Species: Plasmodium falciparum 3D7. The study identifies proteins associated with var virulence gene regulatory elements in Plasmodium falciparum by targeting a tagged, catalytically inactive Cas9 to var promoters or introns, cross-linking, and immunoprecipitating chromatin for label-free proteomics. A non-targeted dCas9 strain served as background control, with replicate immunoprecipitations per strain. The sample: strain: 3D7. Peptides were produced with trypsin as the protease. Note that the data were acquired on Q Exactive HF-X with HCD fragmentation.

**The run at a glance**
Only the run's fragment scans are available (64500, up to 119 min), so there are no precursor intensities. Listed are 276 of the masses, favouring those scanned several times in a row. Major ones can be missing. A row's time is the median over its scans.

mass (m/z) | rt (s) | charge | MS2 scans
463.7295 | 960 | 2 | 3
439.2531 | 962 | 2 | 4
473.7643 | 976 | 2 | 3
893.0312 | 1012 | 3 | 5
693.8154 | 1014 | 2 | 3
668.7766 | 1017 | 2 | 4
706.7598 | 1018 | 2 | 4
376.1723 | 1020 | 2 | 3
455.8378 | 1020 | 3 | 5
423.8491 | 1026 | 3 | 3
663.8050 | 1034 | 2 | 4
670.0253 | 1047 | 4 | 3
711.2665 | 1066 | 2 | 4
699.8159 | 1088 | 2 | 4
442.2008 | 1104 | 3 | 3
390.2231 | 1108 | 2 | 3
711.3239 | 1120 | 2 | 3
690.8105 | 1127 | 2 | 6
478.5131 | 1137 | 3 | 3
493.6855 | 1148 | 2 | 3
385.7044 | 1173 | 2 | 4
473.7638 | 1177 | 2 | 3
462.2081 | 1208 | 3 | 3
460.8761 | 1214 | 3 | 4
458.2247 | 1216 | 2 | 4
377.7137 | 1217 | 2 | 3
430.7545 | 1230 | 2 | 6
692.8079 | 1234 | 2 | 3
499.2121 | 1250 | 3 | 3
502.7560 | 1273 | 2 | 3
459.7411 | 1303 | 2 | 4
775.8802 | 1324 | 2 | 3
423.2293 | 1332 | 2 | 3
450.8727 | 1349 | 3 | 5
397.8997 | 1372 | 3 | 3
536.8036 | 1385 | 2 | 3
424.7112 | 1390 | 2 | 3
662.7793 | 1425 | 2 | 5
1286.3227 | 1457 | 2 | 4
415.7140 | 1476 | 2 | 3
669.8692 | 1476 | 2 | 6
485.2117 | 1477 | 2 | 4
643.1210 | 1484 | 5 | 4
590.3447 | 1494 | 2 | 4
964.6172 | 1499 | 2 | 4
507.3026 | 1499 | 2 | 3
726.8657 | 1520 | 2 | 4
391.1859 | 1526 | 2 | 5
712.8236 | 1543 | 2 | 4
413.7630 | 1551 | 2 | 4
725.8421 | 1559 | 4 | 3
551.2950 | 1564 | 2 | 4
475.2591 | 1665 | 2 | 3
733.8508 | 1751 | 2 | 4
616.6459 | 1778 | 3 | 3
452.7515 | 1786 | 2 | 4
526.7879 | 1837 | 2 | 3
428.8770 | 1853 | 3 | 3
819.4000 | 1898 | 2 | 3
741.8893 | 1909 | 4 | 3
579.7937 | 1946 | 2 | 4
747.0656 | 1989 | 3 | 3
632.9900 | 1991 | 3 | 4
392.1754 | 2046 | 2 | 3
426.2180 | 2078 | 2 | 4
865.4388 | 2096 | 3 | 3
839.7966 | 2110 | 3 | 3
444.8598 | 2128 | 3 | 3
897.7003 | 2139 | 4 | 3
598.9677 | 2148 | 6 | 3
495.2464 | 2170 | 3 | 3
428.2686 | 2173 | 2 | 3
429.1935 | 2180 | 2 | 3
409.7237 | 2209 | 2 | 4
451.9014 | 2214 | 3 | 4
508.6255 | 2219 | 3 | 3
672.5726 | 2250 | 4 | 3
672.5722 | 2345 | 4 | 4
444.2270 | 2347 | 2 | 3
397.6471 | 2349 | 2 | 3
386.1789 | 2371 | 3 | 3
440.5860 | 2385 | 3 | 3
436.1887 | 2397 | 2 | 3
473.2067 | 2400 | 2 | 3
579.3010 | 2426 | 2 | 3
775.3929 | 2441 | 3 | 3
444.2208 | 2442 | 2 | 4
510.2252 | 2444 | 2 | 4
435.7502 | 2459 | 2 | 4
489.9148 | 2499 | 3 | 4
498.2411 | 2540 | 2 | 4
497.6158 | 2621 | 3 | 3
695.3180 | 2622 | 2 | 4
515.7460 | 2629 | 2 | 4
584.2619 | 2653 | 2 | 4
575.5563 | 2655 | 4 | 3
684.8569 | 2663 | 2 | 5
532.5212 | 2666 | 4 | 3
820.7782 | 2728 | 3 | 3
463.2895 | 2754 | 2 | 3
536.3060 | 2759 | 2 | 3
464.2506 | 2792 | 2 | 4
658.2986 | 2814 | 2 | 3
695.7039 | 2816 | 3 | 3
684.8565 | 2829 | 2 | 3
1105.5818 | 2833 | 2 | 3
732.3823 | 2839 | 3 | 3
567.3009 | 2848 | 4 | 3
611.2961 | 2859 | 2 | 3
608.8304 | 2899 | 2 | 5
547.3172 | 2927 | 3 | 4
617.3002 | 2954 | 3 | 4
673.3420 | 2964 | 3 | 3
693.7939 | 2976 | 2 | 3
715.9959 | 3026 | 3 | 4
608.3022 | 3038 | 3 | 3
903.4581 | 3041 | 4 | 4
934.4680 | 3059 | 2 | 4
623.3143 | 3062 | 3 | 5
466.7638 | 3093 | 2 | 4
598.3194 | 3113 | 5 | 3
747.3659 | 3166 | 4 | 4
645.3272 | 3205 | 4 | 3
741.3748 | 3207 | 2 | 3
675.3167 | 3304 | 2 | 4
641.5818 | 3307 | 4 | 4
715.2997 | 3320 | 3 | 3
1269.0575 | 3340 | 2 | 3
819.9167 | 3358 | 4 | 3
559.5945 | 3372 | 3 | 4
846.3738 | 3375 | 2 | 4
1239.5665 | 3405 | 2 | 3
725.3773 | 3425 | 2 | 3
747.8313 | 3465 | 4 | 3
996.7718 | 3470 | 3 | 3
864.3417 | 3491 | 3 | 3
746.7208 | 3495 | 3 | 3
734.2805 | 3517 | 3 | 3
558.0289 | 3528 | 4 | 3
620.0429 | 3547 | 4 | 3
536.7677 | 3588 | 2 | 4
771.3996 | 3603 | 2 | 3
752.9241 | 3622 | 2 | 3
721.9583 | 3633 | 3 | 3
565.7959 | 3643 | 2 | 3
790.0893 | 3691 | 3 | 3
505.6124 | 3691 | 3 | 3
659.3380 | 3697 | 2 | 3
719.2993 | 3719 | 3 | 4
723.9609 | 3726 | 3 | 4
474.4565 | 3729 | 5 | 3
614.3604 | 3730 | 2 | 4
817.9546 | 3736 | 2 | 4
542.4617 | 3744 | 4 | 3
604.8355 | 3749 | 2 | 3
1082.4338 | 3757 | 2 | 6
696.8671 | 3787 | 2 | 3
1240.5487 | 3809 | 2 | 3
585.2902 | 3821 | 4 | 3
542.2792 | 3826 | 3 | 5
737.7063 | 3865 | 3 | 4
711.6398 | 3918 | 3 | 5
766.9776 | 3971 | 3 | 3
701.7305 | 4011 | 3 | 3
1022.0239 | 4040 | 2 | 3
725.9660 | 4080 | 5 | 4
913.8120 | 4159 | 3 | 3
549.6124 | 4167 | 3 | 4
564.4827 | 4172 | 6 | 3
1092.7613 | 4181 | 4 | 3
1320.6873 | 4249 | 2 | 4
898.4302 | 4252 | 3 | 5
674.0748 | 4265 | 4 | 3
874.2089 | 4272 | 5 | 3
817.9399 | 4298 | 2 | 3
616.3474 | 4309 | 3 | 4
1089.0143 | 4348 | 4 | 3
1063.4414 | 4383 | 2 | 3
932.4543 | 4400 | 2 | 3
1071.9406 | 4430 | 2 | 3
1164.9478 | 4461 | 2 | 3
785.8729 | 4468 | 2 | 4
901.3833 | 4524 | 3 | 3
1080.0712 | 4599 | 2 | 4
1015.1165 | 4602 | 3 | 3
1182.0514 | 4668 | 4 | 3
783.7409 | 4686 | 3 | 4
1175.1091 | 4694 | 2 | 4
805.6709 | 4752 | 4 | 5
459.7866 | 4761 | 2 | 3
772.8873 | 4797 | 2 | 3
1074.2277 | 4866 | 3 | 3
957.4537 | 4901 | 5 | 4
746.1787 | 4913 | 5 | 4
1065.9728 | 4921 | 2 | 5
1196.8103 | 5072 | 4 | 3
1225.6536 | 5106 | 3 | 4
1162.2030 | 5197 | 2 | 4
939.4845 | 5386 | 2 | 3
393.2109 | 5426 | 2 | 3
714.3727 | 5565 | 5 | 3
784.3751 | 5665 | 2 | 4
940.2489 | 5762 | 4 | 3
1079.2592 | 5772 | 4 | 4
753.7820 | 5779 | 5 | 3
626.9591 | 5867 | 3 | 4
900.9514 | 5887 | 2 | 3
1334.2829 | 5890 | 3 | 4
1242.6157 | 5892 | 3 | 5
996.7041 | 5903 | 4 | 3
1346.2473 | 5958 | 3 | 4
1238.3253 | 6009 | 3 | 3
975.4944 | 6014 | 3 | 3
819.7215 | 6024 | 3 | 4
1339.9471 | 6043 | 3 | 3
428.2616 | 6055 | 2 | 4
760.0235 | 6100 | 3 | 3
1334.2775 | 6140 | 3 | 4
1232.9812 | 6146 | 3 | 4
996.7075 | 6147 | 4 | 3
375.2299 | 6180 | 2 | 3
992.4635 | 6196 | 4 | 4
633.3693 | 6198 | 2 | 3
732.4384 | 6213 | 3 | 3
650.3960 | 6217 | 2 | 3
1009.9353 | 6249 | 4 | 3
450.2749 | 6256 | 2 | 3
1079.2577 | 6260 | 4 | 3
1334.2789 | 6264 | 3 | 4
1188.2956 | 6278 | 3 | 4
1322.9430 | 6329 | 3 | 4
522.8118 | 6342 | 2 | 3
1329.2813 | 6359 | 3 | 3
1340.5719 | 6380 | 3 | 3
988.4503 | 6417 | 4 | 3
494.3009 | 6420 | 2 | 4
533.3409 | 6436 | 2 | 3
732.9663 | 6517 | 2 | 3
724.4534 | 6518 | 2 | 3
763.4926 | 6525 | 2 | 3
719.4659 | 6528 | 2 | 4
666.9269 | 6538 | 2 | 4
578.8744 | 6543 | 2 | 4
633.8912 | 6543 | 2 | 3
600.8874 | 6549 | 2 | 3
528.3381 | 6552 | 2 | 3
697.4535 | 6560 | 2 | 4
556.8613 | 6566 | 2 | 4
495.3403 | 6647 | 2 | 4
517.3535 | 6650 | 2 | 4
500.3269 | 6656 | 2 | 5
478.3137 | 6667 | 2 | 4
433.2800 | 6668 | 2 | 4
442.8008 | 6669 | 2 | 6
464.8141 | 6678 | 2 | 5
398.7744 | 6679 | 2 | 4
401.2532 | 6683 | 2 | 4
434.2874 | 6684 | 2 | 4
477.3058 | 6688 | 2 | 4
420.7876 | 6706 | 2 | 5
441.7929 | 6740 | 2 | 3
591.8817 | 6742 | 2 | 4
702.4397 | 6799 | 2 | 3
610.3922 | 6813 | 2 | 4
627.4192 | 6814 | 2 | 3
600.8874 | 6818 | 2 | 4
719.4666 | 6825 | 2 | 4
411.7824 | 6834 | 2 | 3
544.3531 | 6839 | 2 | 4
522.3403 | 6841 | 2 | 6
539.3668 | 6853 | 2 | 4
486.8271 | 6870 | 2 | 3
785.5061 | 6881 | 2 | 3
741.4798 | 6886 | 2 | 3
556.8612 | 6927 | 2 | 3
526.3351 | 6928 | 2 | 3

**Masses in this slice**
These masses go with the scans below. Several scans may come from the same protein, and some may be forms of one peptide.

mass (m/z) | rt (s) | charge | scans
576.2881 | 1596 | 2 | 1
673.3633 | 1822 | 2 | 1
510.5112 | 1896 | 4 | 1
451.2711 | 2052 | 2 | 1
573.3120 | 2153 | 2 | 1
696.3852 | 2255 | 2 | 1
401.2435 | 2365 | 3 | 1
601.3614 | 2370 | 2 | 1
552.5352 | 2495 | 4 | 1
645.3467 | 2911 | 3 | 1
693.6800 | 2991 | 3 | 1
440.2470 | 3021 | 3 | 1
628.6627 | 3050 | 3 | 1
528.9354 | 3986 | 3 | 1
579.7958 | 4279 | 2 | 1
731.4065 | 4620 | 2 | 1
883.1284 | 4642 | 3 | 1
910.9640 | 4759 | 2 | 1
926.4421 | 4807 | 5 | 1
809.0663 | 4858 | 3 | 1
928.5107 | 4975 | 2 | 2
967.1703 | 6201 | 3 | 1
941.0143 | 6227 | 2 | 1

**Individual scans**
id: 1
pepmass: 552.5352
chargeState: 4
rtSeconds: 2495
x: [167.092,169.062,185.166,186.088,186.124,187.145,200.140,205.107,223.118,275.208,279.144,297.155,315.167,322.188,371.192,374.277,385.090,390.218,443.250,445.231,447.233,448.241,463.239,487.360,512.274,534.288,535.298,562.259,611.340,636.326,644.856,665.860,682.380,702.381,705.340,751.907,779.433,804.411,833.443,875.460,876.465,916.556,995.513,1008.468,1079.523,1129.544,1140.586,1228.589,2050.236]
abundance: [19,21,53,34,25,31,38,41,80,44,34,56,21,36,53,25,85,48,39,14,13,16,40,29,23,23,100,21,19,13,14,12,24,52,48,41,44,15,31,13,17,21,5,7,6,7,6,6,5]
Explained peaks:
- b2-NH3, 169.062
- b2, 186.088
- y2, 275.208
- TNV-H2O internal, 297.155
- TNV internal, 315.167
- y3, 374.277
- y4, 487.360
- y11++, 644.856
- y12++, 702.381
- y13++, 751.907
- y14++, 833.443
- y8, 916.556
Ranked matches:
  ANENLYVDDEKDTNVLVKK (confidence 0.99)

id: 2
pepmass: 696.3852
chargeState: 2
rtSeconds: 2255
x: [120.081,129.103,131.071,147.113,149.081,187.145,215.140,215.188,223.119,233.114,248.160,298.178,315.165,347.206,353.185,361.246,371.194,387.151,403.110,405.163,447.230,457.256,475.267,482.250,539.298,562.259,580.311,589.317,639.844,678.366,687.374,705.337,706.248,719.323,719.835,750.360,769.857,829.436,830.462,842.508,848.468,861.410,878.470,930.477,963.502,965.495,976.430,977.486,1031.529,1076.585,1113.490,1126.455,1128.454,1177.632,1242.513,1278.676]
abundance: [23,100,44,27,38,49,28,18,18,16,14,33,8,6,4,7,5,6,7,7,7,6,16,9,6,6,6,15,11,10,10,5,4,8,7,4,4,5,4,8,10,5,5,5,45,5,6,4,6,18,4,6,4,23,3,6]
Explained peaks:
- y1-H2O, 129.103
- y1, 147.113
- a2, 187.145
- b2, 215.140
- y2, 248.160
- b3-H2O, 298.178
- y3, 361.246
- y8++, 482.250
- y10-H2O++, 580.311
- y10++, 589.317
- y11++, 639.844
- p-H2O++, 687.374
- y7-H2O, 830.462
- y7, 848.468
- y8, 963.502
- b9, 1031.529
- y9, 1076.585
- y10, 1177.632
- y11, 1278.676
Ranked matches:
  LTTIDETKELTK (confidence 0.99)

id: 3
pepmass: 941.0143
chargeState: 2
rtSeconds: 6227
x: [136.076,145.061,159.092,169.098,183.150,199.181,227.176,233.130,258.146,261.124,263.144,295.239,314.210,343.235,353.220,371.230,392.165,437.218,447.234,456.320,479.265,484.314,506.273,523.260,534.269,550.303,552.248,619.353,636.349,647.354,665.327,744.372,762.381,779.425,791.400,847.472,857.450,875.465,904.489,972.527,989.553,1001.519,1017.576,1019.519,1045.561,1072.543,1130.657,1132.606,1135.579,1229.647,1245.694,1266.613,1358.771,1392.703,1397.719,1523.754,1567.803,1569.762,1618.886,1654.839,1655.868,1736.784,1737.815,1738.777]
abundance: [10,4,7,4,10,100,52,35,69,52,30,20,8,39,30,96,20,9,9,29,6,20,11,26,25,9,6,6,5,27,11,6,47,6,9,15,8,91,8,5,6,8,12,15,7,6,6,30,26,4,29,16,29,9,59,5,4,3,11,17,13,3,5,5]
Explained peaks:
- imm(Y), 136.076
- SG internal, 145.061
- a2, 199.181
- b2, 227.176
- PY-CO internal, 233.130
- ISG internal, 258.146
- PY internal, 261.124
- y2, 263.144
- b3, 314.210
- a4, 343.235
- b4-H2O, 353.220
- b4, 371.230
- PYM internal, 392.165
- IDAH internal, 437.218
- a5, 456.320
- HIDL internal, 479.265
- b5, 484.314
- y4, 523.260
- PIDAH internal, 534.269
- y5, 636.349
- PIDAHI internal, 647.354
- b16++, 875.465
- y8, 1001.519
- b10, 1017.576
- y9, 1072.543
- b11, 1130.657
- b12, 1245.694
- b13, 1358.771
- y12, 1397.719
- y14, 1567.803
- b15, 1618.886
- y15, 1654.839
Ranked matches:
  IISGLPIDAHIDLPYMI (confidence 0.99)

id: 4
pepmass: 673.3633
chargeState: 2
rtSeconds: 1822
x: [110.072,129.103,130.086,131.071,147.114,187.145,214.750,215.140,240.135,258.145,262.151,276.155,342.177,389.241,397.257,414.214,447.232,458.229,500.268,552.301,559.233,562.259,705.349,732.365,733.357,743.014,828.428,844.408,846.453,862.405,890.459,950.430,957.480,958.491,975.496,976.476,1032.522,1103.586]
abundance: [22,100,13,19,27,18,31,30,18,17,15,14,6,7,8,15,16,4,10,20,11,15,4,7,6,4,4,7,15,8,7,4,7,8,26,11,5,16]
Explained peaks:
- y1-H2O, 129.103
- y1-NH3, 130.086
- y1, 147.114
- a2, 215.140
- y2-H2O, 258.145
- y2, 276.155
- y3, 389.241
- b4, 500.268
- y9++, 552.301
- b7, 844.408
- y7, 846.453
- b8, 957.480
- y8-NH3, 958.491
- y8, 975.496
- y9, 1103.586
Ranked matches:
  LEKETNELLEK (confidence 0.99)

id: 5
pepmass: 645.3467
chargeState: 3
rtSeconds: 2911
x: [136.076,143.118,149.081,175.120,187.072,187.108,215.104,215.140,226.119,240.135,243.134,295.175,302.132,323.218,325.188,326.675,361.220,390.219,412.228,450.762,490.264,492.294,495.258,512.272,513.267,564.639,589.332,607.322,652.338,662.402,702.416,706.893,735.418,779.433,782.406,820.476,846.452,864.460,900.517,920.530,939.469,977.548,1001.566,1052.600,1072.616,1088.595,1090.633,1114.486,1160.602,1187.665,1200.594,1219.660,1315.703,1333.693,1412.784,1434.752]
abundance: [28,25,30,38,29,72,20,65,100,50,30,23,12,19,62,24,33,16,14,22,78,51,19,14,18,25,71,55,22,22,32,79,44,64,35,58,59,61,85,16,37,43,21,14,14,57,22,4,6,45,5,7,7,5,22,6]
Relative to scan 4, this peptide measures about 588.31 Da heavier. Moved by the same mass, divided by the ion's charge: scan 4's y1 to 735.418 (y6 here), y2 to 864.460 (y7 here), y3 to 977.548 (y8 here), y7 to 1434.752 (y12 here), y9++ to 846.452 (y14++ here).
Explained peaks:
- y1, 175.120
- a2, 215.140
- b2, 243.134
- y4, 492.294
- y14+++, 564.639
- y5, 607.322
- y6, 735.418
- y13++, 782.406
- y14++, 846.452
- y7, 864.460
- b8-H2O, 939.469
- y8, 977.548
- y9-H2O, 1072.616
- y9, 1090.633
- y10, 1219.660
- y11-H2O, 1315.703
- y12, 1434.752
Ranked matches:
  LEKETNELLEKDGFIR (confidence 0.99)

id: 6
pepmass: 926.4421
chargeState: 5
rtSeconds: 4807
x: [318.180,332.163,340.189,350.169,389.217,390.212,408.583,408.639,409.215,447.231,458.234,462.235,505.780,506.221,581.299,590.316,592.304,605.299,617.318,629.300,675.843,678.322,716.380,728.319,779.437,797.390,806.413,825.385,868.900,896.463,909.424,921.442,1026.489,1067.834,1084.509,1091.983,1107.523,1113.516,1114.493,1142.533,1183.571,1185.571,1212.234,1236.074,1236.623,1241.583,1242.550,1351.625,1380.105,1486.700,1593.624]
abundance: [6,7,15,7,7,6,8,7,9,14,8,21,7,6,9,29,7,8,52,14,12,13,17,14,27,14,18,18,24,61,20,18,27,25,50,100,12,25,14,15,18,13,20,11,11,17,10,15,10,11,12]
Explained peaks:
- SYV internal, 350.169
- QFL internal, 389.217
- b4, 462.235
- y10++, 592.304
- y6, 678.322
- y7, 806.413
- y14++, 825.385
- y8, 921.442
- y9, 1084.509
- y10, 1183.571
- b11-H2O, 1185.571
- y13, 1486.700
Ranked matches:
  SVQFLEDSSPLSHPIRPESYVSMENFYTTTVYDKGSEVMR selected as M+2 (confidence 0.55)

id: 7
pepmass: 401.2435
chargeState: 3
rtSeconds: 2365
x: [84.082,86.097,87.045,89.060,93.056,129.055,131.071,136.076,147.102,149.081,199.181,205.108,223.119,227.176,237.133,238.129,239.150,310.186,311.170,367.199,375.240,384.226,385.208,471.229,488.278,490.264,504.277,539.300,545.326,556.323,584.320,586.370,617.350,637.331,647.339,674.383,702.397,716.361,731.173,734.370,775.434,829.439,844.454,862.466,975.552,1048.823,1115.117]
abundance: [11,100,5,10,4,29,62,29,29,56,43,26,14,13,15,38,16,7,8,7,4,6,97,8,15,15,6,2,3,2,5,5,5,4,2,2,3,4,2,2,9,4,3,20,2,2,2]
Explained peaks:
- imm(K-NH3), 84.082
- imm(L/I), 86.097
- a2, 199.181
- b2, 227.176
- y8++, 488.278
- y5, 674.383
- y6, 775.434
- y7-H2O, 844.454
- y7, 862.466
- y8, 975.552
Ranked matches:
  LLLSTERLEK (confidence 0.90)

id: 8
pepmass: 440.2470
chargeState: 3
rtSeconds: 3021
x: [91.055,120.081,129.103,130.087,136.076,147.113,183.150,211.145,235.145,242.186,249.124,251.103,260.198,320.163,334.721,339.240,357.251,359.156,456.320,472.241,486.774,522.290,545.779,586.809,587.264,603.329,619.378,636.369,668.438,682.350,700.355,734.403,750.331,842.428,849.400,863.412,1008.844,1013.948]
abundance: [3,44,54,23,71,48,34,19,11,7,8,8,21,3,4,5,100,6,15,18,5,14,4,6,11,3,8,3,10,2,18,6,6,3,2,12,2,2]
Explained peaks:
- y1-H2O, 129.103
- y1-NH3, 130.087
- imm(Y), 136.076
- y1, 147.113
- PL-CO internal, 183.150
- PL internal, 211.145
- b2, 242.186
- y2, 260.198
- y3-H2O, 339.240
- y3, 357.251
- KDD internal, 359.156
- y4, 456.320
- b4, 472.241
- b10++, 586.809
- y10++, 603.329
- y5, 619.378
- b6-H2O, 682.350
- b6, 700.355
- y6, 734.403
- b7, 863.412
Ranked matches:
  IKDDLDYVPLK (confidence 0.99)

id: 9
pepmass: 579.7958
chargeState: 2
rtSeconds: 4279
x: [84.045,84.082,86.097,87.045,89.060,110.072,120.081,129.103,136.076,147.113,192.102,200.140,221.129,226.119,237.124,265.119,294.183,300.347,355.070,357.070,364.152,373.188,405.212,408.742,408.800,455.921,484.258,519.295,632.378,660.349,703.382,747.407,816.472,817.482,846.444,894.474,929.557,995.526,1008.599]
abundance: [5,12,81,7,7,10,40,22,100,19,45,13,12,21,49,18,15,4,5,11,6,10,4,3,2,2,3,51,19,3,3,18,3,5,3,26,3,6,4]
Explained peaks:
- imm(Q-NH3), 84.045
- imm(K-NH3), 84.082
- imm(L/I), 86.097
- imm(F), 120.081
- y1-H2O, 129.103
- imm(Y), 136.076
- y1, 147.113
- PQ internal, 226.119
- a2, 237.124
- b2, 265.119
- y2, 294.183
- TFD internal, 364.152
- PQF internal, 373.188
- y3-NH3, 405.212
- y4, 519.295
- y5, 632.378
- y6, 747.407
- y7, 894.474
- y8, 995.526
Ranked matches:
  YTFDLPQFK (confidence 0.99)

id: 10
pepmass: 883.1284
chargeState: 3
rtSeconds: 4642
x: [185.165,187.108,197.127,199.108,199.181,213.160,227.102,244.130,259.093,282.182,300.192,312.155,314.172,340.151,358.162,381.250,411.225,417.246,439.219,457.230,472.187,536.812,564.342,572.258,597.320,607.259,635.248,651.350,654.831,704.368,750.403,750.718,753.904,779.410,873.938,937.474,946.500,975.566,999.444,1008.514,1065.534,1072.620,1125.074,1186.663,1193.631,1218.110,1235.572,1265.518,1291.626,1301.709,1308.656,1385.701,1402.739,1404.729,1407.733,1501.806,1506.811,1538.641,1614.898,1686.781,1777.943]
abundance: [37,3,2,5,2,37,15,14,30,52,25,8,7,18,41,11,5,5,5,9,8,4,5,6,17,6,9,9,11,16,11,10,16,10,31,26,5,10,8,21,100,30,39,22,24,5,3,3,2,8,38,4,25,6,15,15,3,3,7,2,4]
Explained peaks:
- a2, 185.165
- b2, 213.160
- b3-H2O, 282.182
- b3, 300.192
- b4-H2O, 381.250
- PEMN internal, 472.187
- y9++, 536.812
- y4, 564.342
- PEMNY internal, 635.248
- y11++, 651.350
- y6, 750.403
- y16++, 946.500
- y8, 975.566
- y9, 1072.620
- y19++, 1125.074
- y10, 1186.663
- y21++, 1218.110
- y11, 1301.709
- y12-NH3, 1385.701
- y12, 1402.739
- y13, 1501.806
- y14, 1614.898
- y15, 1777.943
Ranked matches:
  LVSVPEMNYLVTDNPPKGELYLR (confidence 0.99)

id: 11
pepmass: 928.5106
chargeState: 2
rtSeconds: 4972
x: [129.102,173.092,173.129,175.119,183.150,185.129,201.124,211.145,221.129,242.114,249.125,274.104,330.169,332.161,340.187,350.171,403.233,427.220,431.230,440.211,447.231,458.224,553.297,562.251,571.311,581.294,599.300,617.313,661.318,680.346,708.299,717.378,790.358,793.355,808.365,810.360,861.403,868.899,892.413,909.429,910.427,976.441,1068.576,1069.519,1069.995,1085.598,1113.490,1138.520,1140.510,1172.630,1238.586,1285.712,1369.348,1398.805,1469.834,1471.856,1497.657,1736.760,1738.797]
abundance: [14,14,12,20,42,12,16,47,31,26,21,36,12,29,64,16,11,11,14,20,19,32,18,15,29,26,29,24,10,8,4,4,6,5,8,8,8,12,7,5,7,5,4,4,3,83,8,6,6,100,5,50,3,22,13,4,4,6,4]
Explained peaks:
- LS-CO internal, 173.129
- y1, 175.119
- IA internal, 185.129
- LS internal, 201.124
- b3, 274.104
- y3, 403.233
- b5-H2O, 440.211
- b5, 458.224
- b6-H2O, 553.297
- b6, 571.311
- y10-NH3, 1068.576
- y10, 1085.598
- y11, 1172.630
- y12, 1285.712
- y13, 1398.805
- y14, 1469.834
Ranked matches:
  TGDIALLSPNGSLTIIDR (confidence 0.90)

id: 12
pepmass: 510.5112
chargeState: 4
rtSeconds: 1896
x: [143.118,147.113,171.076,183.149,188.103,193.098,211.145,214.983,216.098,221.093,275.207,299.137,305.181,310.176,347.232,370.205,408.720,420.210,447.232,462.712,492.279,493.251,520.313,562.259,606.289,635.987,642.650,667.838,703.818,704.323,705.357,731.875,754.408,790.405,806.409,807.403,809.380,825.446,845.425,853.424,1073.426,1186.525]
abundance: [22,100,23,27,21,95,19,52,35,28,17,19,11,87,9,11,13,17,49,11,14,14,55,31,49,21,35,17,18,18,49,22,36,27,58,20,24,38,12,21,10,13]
Explained peaks:
- a2, 143.118
- y1, 147.113
- y2, 310.176
- y4, 520.313
- y16+++, 642.650
- y11++, 667.838
- b6, 705.357
- y12++, 731.875
- y6, 754.408
- y7, 825.446
- y14++, 853.424
Ranked matches:
  LGYNEKDKEHAYAPIYK (confidence 0.99)

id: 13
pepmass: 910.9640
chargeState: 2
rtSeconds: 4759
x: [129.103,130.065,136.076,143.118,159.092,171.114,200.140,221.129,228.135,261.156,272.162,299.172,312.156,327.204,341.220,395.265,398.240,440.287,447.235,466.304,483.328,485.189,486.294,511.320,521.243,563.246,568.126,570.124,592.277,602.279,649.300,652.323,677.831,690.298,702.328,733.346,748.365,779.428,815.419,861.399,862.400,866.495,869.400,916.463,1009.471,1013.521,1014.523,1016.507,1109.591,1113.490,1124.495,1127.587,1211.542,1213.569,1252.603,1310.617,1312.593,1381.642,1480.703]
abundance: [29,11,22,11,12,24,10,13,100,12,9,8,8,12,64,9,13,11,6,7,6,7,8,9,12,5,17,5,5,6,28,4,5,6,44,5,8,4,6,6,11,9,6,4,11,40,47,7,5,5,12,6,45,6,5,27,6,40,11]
Explained peaks:
- y1-H2O, 129.103
- VA-CO internal, 143.118
- VA internal, 171.114
- a2, 200.140
- b2, 228.135
- y2, 261.156
- NLV internal, 327.204
- b3, 341.220
- NLVA internal, 398.240
- b4, 440.287
- a5, 483.328
- b5, 511.320
- y4, 521.243
- y5, 592.277
- y6, 649.300
- y7, 748.365
- y8, 862.400
- y9, 1009.471
- y10, 1124.495
- y11, 1211.542
- y12, 1310.617
- y13, 1381.642
- y14, 1480.703
Ranked matches:
  LNLVAVSDFNVGAMENK (confidence 0.99)

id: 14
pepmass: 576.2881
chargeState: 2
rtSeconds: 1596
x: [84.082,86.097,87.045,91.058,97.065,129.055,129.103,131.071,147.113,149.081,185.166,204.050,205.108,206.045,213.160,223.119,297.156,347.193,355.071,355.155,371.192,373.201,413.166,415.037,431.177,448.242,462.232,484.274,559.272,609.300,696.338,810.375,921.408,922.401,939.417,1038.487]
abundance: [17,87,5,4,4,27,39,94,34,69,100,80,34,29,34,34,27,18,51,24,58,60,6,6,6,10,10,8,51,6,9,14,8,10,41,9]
Explained peaks:
- imm(K-NH3), 84.082
- imm(L/I), 86.097
- y1-H2O, 129.103
- y1, 147.113
- a2, 185.166
- b2, 213.160
- y4, 462.232
- y5, 609.300
- y6, 696.338
- y7, 810.375
- y8-H2O, 921.408
- y8-NH3, 922.401
- y8, 939.417
- y9, 1038.487
Ranked matches:
  IVENSFNNSK (confidence 0.99)

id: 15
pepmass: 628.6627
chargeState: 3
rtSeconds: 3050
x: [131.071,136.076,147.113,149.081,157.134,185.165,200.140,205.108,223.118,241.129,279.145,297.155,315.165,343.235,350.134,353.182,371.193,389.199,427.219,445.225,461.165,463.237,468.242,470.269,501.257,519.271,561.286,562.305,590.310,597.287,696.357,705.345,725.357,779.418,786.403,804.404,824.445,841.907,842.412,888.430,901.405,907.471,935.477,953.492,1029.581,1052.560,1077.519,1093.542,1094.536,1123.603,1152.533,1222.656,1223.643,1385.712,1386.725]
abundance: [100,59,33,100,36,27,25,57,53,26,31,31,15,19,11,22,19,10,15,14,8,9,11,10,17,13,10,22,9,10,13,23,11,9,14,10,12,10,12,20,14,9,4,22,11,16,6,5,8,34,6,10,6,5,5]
Explained peaks:
- imm(Y), 136.076
- y1, 147.113
- a2, 157.134
- GEY internal, 350.134
- b4-NH3, 353.182
- y4, 468.242
- y10++, 562.305
- y5, 597.287
- y6, 696.357
- y14++, 786.403
- y7, 824.445
- y15-NH3++, 841.907
- y15-NH3++ iso1, 842.412
- y8-H2O, 935.477
- y8, 953.492
- y9, 1052.560
- y10, 1123.603
- y11, 1222.656
- y12, 1385.712
- y12 iso1, 1386.725
Ranked matches:
  LAQGEYVAVEKVEASYK (confidence 0.99)

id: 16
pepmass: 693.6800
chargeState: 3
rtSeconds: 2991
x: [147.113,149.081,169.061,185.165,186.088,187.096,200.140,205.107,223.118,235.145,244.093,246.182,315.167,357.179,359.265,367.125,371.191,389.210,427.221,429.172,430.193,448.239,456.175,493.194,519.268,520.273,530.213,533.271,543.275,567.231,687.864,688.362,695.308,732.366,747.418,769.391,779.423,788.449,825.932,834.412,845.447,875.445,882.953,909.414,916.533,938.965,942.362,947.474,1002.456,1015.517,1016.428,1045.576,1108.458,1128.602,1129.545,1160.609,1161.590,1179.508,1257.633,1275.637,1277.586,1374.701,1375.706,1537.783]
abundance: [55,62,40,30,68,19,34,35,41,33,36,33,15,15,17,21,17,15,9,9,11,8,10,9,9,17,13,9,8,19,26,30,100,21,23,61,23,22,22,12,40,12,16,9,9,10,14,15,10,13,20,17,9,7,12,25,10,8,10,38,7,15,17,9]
Relative to scan 1, the neutral mass is about 128.09 Da lighter. Shared peaks include that scan's b2. Moved by the same mass, divided by the ion's charge: scan 1's y2 to 147.113 (y1 here), y3 to 246.182 (y2 here), y4 to 359.265 (y3 here), y8 to 788.449 (y7 here), y13++ to 687.864 (y12++ here).
Explained peaks:
- y1, 147.113
- b2-NH3, 169.061
- b2, 186.088
- y2, 246.182
- TNV internal, 315.167
- ENL internal, 357.179
- y3, 359.265
- b4, 429.172
- DTNV internal, 430.193
- YVDD internal, 493.194
- y12++, 687.864
- y12++ iso1, 688.362
- y13++, 769.391
- y7, 788.449
- y14++, 825.932
- y15++, 882.953
- y8, 916.533
- y16-NH3++, 938.965
- y16++, 947.474
- b9-H2O, 1016.428
- y9, 1045.576
- y10, 1160.609
- y11-H2O, 1257.633
- y11, 1275.637
- y12, 1374.701
- y12 iso1, 1375.706
- y13, 1537.783
Ranked matches:
  ANENLYVDDEKDTNVLVK (confidence 0.99)

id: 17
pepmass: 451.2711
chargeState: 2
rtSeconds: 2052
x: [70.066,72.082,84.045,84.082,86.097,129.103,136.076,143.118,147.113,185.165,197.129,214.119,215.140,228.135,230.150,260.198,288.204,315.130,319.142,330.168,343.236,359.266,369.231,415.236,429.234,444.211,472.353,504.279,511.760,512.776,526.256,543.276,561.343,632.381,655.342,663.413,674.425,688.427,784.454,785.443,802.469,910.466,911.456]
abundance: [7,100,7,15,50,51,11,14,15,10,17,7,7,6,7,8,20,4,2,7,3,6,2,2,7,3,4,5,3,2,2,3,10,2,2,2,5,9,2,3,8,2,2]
Explained peaks:
- imm(V), 72.082
- imm(E-H2O), 84.045
- imm(K-NH3), 84.082
- imm(L/I), 86.097
- y1-H2O, 129.103
- y1, 147.113
- b2, 214.119
- y2, 260.198
- SEI internal, 330.168
- y3, 359.266
- SEIV internal, 429.234
- NSEI internal, 444.211
- y4, 472.353
- b5-NH3, 526.256
- b5, 543.276
- y6, 688.427
- y7-H2O, 784.454
- y7-NH3, 785.443
- y7, 802.469
Ranked matches:
  VNSEIVIK (confidence 0.99)

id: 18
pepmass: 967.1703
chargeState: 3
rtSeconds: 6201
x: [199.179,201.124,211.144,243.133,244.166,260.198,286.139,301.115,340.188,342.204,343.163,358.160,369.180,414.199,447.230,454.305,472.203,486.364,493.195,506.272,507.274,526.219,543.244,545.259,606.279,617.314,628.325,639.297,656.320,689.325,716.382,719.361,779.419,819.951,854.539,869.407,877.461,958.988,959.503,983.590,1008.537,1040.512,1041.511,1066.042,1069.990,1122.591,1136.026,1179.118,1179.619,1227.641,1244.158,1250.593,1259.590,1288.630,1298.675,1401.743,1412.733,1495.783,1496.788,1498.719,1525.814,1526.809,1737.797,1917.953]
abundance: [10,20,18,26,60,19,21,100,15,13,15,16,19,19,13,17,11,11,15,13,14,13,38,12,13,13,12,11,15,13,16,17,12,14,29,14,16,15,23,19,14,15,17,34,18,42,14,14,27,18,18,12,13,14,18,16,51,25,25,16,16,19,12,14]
Explained peaks:
- LE internal, 243.133
- y2, 260.198
- b3, 301.115
- DLE internal, 358.160
- b4, 414.199
- NDLE internal, 472.203
- y4, 486.364
- b5-NH3, 526.219
- b5, 543.244
- a6, 628.325
- b6-NH3, 639.297
- b6, 656.320
- y14++, 819.951
- y7, 854.539
- y15++, 877.461
- y16++, 958.988
- y8, 983.590
- y17++, 1008.537
- y18++, 1066.042
- y19++, 1122.591
- y20++, 1179.118
- y20++ iso1, 1179.619
- y10, 1227.641
- y11, 1298.675
- y12, 1412.733
- y13, 1525.814
- y13 iso1, 1526.809
Ranked matches:
  ANDLEILDVYDLINAEDEPRDILLK (confidence 0.99)

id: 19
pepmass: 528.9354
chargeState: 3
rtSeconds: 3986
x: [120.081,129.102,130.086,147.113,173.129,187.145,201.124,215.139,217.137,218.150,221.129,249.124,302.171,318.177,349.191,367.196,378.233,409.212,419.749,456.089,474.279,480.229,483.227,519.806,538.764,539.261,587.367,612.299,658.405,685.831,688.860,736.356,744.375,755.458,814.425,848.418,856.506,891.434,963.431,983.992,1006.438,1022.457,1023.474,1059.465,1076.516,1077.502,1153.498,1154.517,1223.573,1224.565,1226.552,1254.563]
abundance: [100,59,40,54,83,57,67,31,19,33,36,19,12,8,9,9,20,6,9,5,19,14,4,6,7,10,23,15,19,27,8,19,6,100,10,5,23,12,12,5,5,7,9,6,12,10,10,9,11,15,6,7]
Explained peaks:
- imm(F), 120.081
- y1-H2O, 129.102
- y1-NH3, 130.086
- y1, 147.113
- a2, 187.145
- y2-NH3, 201.124
- b2, 215.139
- y2, 218.150
- TF-CO internal, 221.129
- TF internal, 249.124
- y3, 349.191
- y4, 480.229
- y9++, 538.764
- y9++ iso1, 539.261
- y10++, 612.299
- y11++, 685.831
- y12++, 736.356
- y7, 848.418
- y8, 963.431
- y9, 1076.516
- y10, 1223.573
Ranked matches:
  ITFFIDRPDMMAK (confidence 0.99)
Apparently also in the isolation window: SLTPAIIWR/2 at m/z 528.81, with b3 302.171, y3 474.279, y4 587.367, y5 658.405, y6 755.458, y7 856.506

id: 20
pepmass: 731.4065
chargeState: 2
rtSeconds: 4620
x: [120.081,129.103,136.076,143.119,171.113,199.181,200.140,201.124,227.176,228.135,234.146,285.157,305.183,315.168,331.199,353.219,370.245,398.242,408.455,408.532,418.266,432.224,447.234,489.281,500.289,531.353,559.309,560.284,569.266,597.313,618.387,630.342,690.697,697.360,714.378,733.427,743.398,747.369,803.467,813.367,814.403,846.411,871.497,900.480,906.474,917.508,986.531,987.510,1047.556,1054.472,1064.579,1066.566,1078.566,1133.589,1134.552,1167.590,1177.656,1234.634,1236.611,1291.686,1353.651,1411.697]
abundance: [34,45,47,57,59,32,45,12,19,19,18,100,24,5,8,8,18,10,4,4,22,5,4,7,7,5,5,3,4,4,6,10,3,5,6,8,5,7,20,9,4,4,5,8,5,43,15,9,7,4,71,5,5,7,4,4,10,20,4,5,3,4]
Explained peaks:
- imm(F), 120.081
- y1-H2O, 129.103
- a2, 143.119
- b2, 171.113
- LL-CO internal, 199.181
- LN-CO internal, 200.140
- SL internal, 201.124
- LL internal, 227.176
- LN internal, 228.135
- y2, 234.146
- b3, 285.157
- y3, 305.183
- NSL internal, 315.168
- a4, 370.245
- b4, 398.242
- y4, 418.266
- y5, 531.353
- y6, 618.387
- y8, 803.467
- y9-NH3, 900.480
- y9, 917.508
- y10-NH3, 1047.556
- y10, 1064.579
- y11, 1177.656
Ranked matches:
  GLNIFNANSLLASK (confidence 0.99)

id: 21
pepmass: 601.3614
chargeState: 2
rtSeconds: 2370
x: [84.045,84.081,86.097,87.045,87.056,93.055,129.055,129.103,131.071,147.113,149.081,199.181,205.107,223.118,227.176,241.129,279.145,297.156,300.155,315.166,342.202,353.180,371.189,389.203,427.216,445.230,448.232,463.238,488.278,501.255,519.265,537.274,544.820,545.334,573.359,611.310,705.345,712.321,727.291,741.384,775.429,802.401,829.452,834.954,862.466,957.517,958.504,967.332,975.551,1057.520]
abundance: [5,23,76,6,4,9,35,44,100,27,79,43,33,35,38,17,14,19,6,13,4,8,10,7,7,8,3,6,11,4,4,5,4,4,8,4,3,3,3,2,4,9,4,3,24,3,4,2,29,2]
Same neutral mass as scan 7, in a different charge state and at about the same time. The peaks in common include scan 7's b2, y6, y7, y8 and y8++.
Explained peaks:
- imm(E-H2O), 84.045
- imm(K-NH3), 84.081
- imm(L/I), 86.097
- y1-H2O, 129.103
- y1, 147.113
- a2, 199.181
- b2, 227.176
- y8++, 488.278
- y9++, 544.820
- y6, 775.429
- y7, 862.466
- y8, 975.551
Ranked matches:
  LLLSTERLEK (confidence 0.99)

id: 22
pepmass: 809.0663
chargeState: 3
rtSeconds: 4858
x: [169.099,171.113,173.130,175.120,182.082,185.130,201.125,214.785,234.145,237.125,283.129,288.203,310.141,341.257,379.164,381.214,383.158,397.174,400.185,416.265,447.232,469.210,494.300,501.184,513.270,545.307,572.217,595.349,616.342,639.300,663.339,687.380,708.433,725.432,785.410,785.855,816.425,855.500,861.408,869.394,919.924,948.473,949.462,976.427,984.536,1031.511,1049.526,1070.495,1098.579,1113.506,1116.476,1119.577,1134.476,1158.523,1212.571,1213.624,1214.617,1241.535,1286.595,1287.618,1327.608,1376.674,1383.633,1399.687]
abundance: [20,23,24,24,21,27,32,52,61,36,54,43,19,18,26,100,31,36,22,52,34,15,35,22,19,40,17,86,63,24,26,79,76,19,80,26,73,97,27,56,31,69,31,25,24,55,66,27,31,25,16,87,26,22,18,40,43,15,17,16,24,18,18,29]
Explained peaks:
- y2, 234.145
- b3, 341.257
- y3, 381.214
- y4, 494.300
- y5, 595.349
- y6, 708.433
- b7, 785.410
- b13++, 785.855
- y7, 855.500
- b8, 948.473
- y8, 984.536
- b9-H2O, 1031.511
- b9, 1049.526
- y9, 1098.579
- b10, 1212.571
- y10, 1213.624
- y10 iso1, 1214.617
- b11, 1327.608
- y11, 1376.674
Ranked matches:
  KLVEGEEYTYDNEFLTIFSK (confidence 0.99)

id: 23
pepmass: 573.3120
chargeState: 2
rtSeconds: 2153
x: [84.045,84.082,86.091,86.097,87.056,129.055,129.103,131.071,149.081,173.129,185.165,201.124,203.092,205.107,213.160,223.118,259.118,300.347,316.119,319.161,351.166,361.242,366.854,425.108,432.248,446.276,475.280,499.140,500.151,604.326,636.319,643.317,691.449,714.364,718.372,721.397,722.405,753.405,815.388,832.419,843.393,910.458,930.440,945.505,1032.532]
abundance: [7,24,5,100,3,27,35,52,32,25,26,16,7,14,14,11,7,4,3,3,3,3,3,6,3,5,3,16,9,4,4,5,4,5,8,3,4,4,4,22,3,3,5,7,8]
Explained peaks:
- imm(E-H2O), 84.045
- imm(K-NH3), 84.082
- imm(L/I), 86.097
- imm(N), 87.056
- y1-H2O, 129.103
- a2, 173.129
- b2, 201.124
- y3, 361.242
- y4, 475.280
- y5, 604.326
- y6, 718.372
- y7-NH3, 815.388
- y7, 832.419
- y8, 945.505
- y9, 1032.532
Ranked matches:
  LSINNENTLK (confidence 0.99)

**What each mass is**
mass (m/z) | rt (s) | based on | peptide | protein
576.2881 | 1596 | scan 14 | IVENSFNNSK | CDPK4
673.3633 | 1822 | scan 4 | LEKETNELLEK | Long-chain-fatty-acid--CoA ligase (Q8I3L4)
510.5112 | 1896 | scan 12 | LGYNEKDKEHAYAPIYK | INO1
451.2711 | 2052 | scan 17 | VNSEIVIK | INO1
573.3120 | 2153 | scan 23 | LSINNENTLK | Pre-mRNA-splicing helicase BRR2, putative (Q8IFP1)
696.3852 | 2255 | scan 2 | LTTIDETKELTK | CDPK4
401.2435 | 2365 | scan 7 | LLLSTERLEK | CDPK4
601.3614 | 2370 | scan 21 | LLLSTERLEK | CDPK4
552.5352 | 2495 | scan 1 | ANENLYVDDEKDTNVLVKK | INO1
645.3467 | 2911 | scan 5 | LEKETNELLEKDGFIR | Long-chain-fatty-acid--CoA ligase (Q8I3L4)
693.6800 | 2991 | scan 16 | ANENLYVDDEKDTNVLVK | INO1
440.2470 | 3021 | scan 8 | IKDDLDYVPLK | INO1
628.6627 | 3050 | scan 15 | LAQGEYVAVEKVEASYK | Long-chain-fatty-acid--CoA ligase (Q8I3L4)
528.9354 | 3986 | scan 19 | ITFFIDRPDMMAK | M1AAP
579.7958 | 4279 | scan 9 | YTFDLPQFK | CDPK4
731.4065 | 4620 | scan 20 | GLNIFNANSLLASK | M1AAP
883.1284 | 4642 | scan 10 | LVSVPEMNYLVTDNPPKGELYLR | Long-chain-fatty-acid--CoA ligase (Q8I3L4)
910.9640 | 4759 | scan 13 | LNLVAVSDFNVGAMENK | M1AAP
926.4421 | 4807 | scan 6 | SVQFLEDSSPLSHPIRPESYVSMENFYTTTVYDKGSEVMR selected as M+2 (uncertain) | M1AAP, if the peptide is right
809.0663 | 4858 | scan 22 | KLVEGEEYTYDNEFLTIFSK | M1AAP
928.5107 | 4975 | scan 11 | TGDIALLSPNGSLTIIDR | Long-chain-fatty-acid--CoA ligase (Q8I3L4)
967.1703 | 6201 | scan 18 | ANDLEILDVYDLINAEDEPRDILLK | Pre-mRNA-splicing helicase BRR2, putative (Q8IFP1)
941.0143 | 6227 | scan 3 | IISGLPIDAHIDLPYMI | INO1

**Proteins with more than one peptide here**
- Scans 1, 3, 8, 12, 16 and 17: 6 peptides of Inositol-3-phosphate synthase 1 (INO1, Q8I3Y8). These scans cover residues 131-147, 187-197, 390-408, 443-450 and 588-604 of its 604 residues.
- Scans 2, 7, 9, 14 and 21: 4 peptides of Calcium-dependent protein kinase 4 (CDPK4, Q8IBS5). These scans cover residues 43-52, 287-295, 372-383 and 457-466 of its 528 residues.
- Scans 4, 5, 10, 11 and 15: 5 peptides of Long-chain-fatty-acid--CoA ligase (PF3D7_0525100, Q8I3L4). These scans cover residues 463-485, 497-530 and 537-553 of its 673 residues.
- Scans 13, 19, 20 and 22: 4 peptides of Aminopeptidase N (M1AAP, O96935). These scans cover residues 262-281, 326-338 and 449-479 of its 1085 residues. Scan 6 may belong here too.
- Scans 18 and 23: 2 peptides of Pre-mRNA-splicing helicase BRR2, putative (PF3D7_0422500, Q8IFP1). These scans cover residues 2581-2590 and 2715-2739 of its 2874 residues.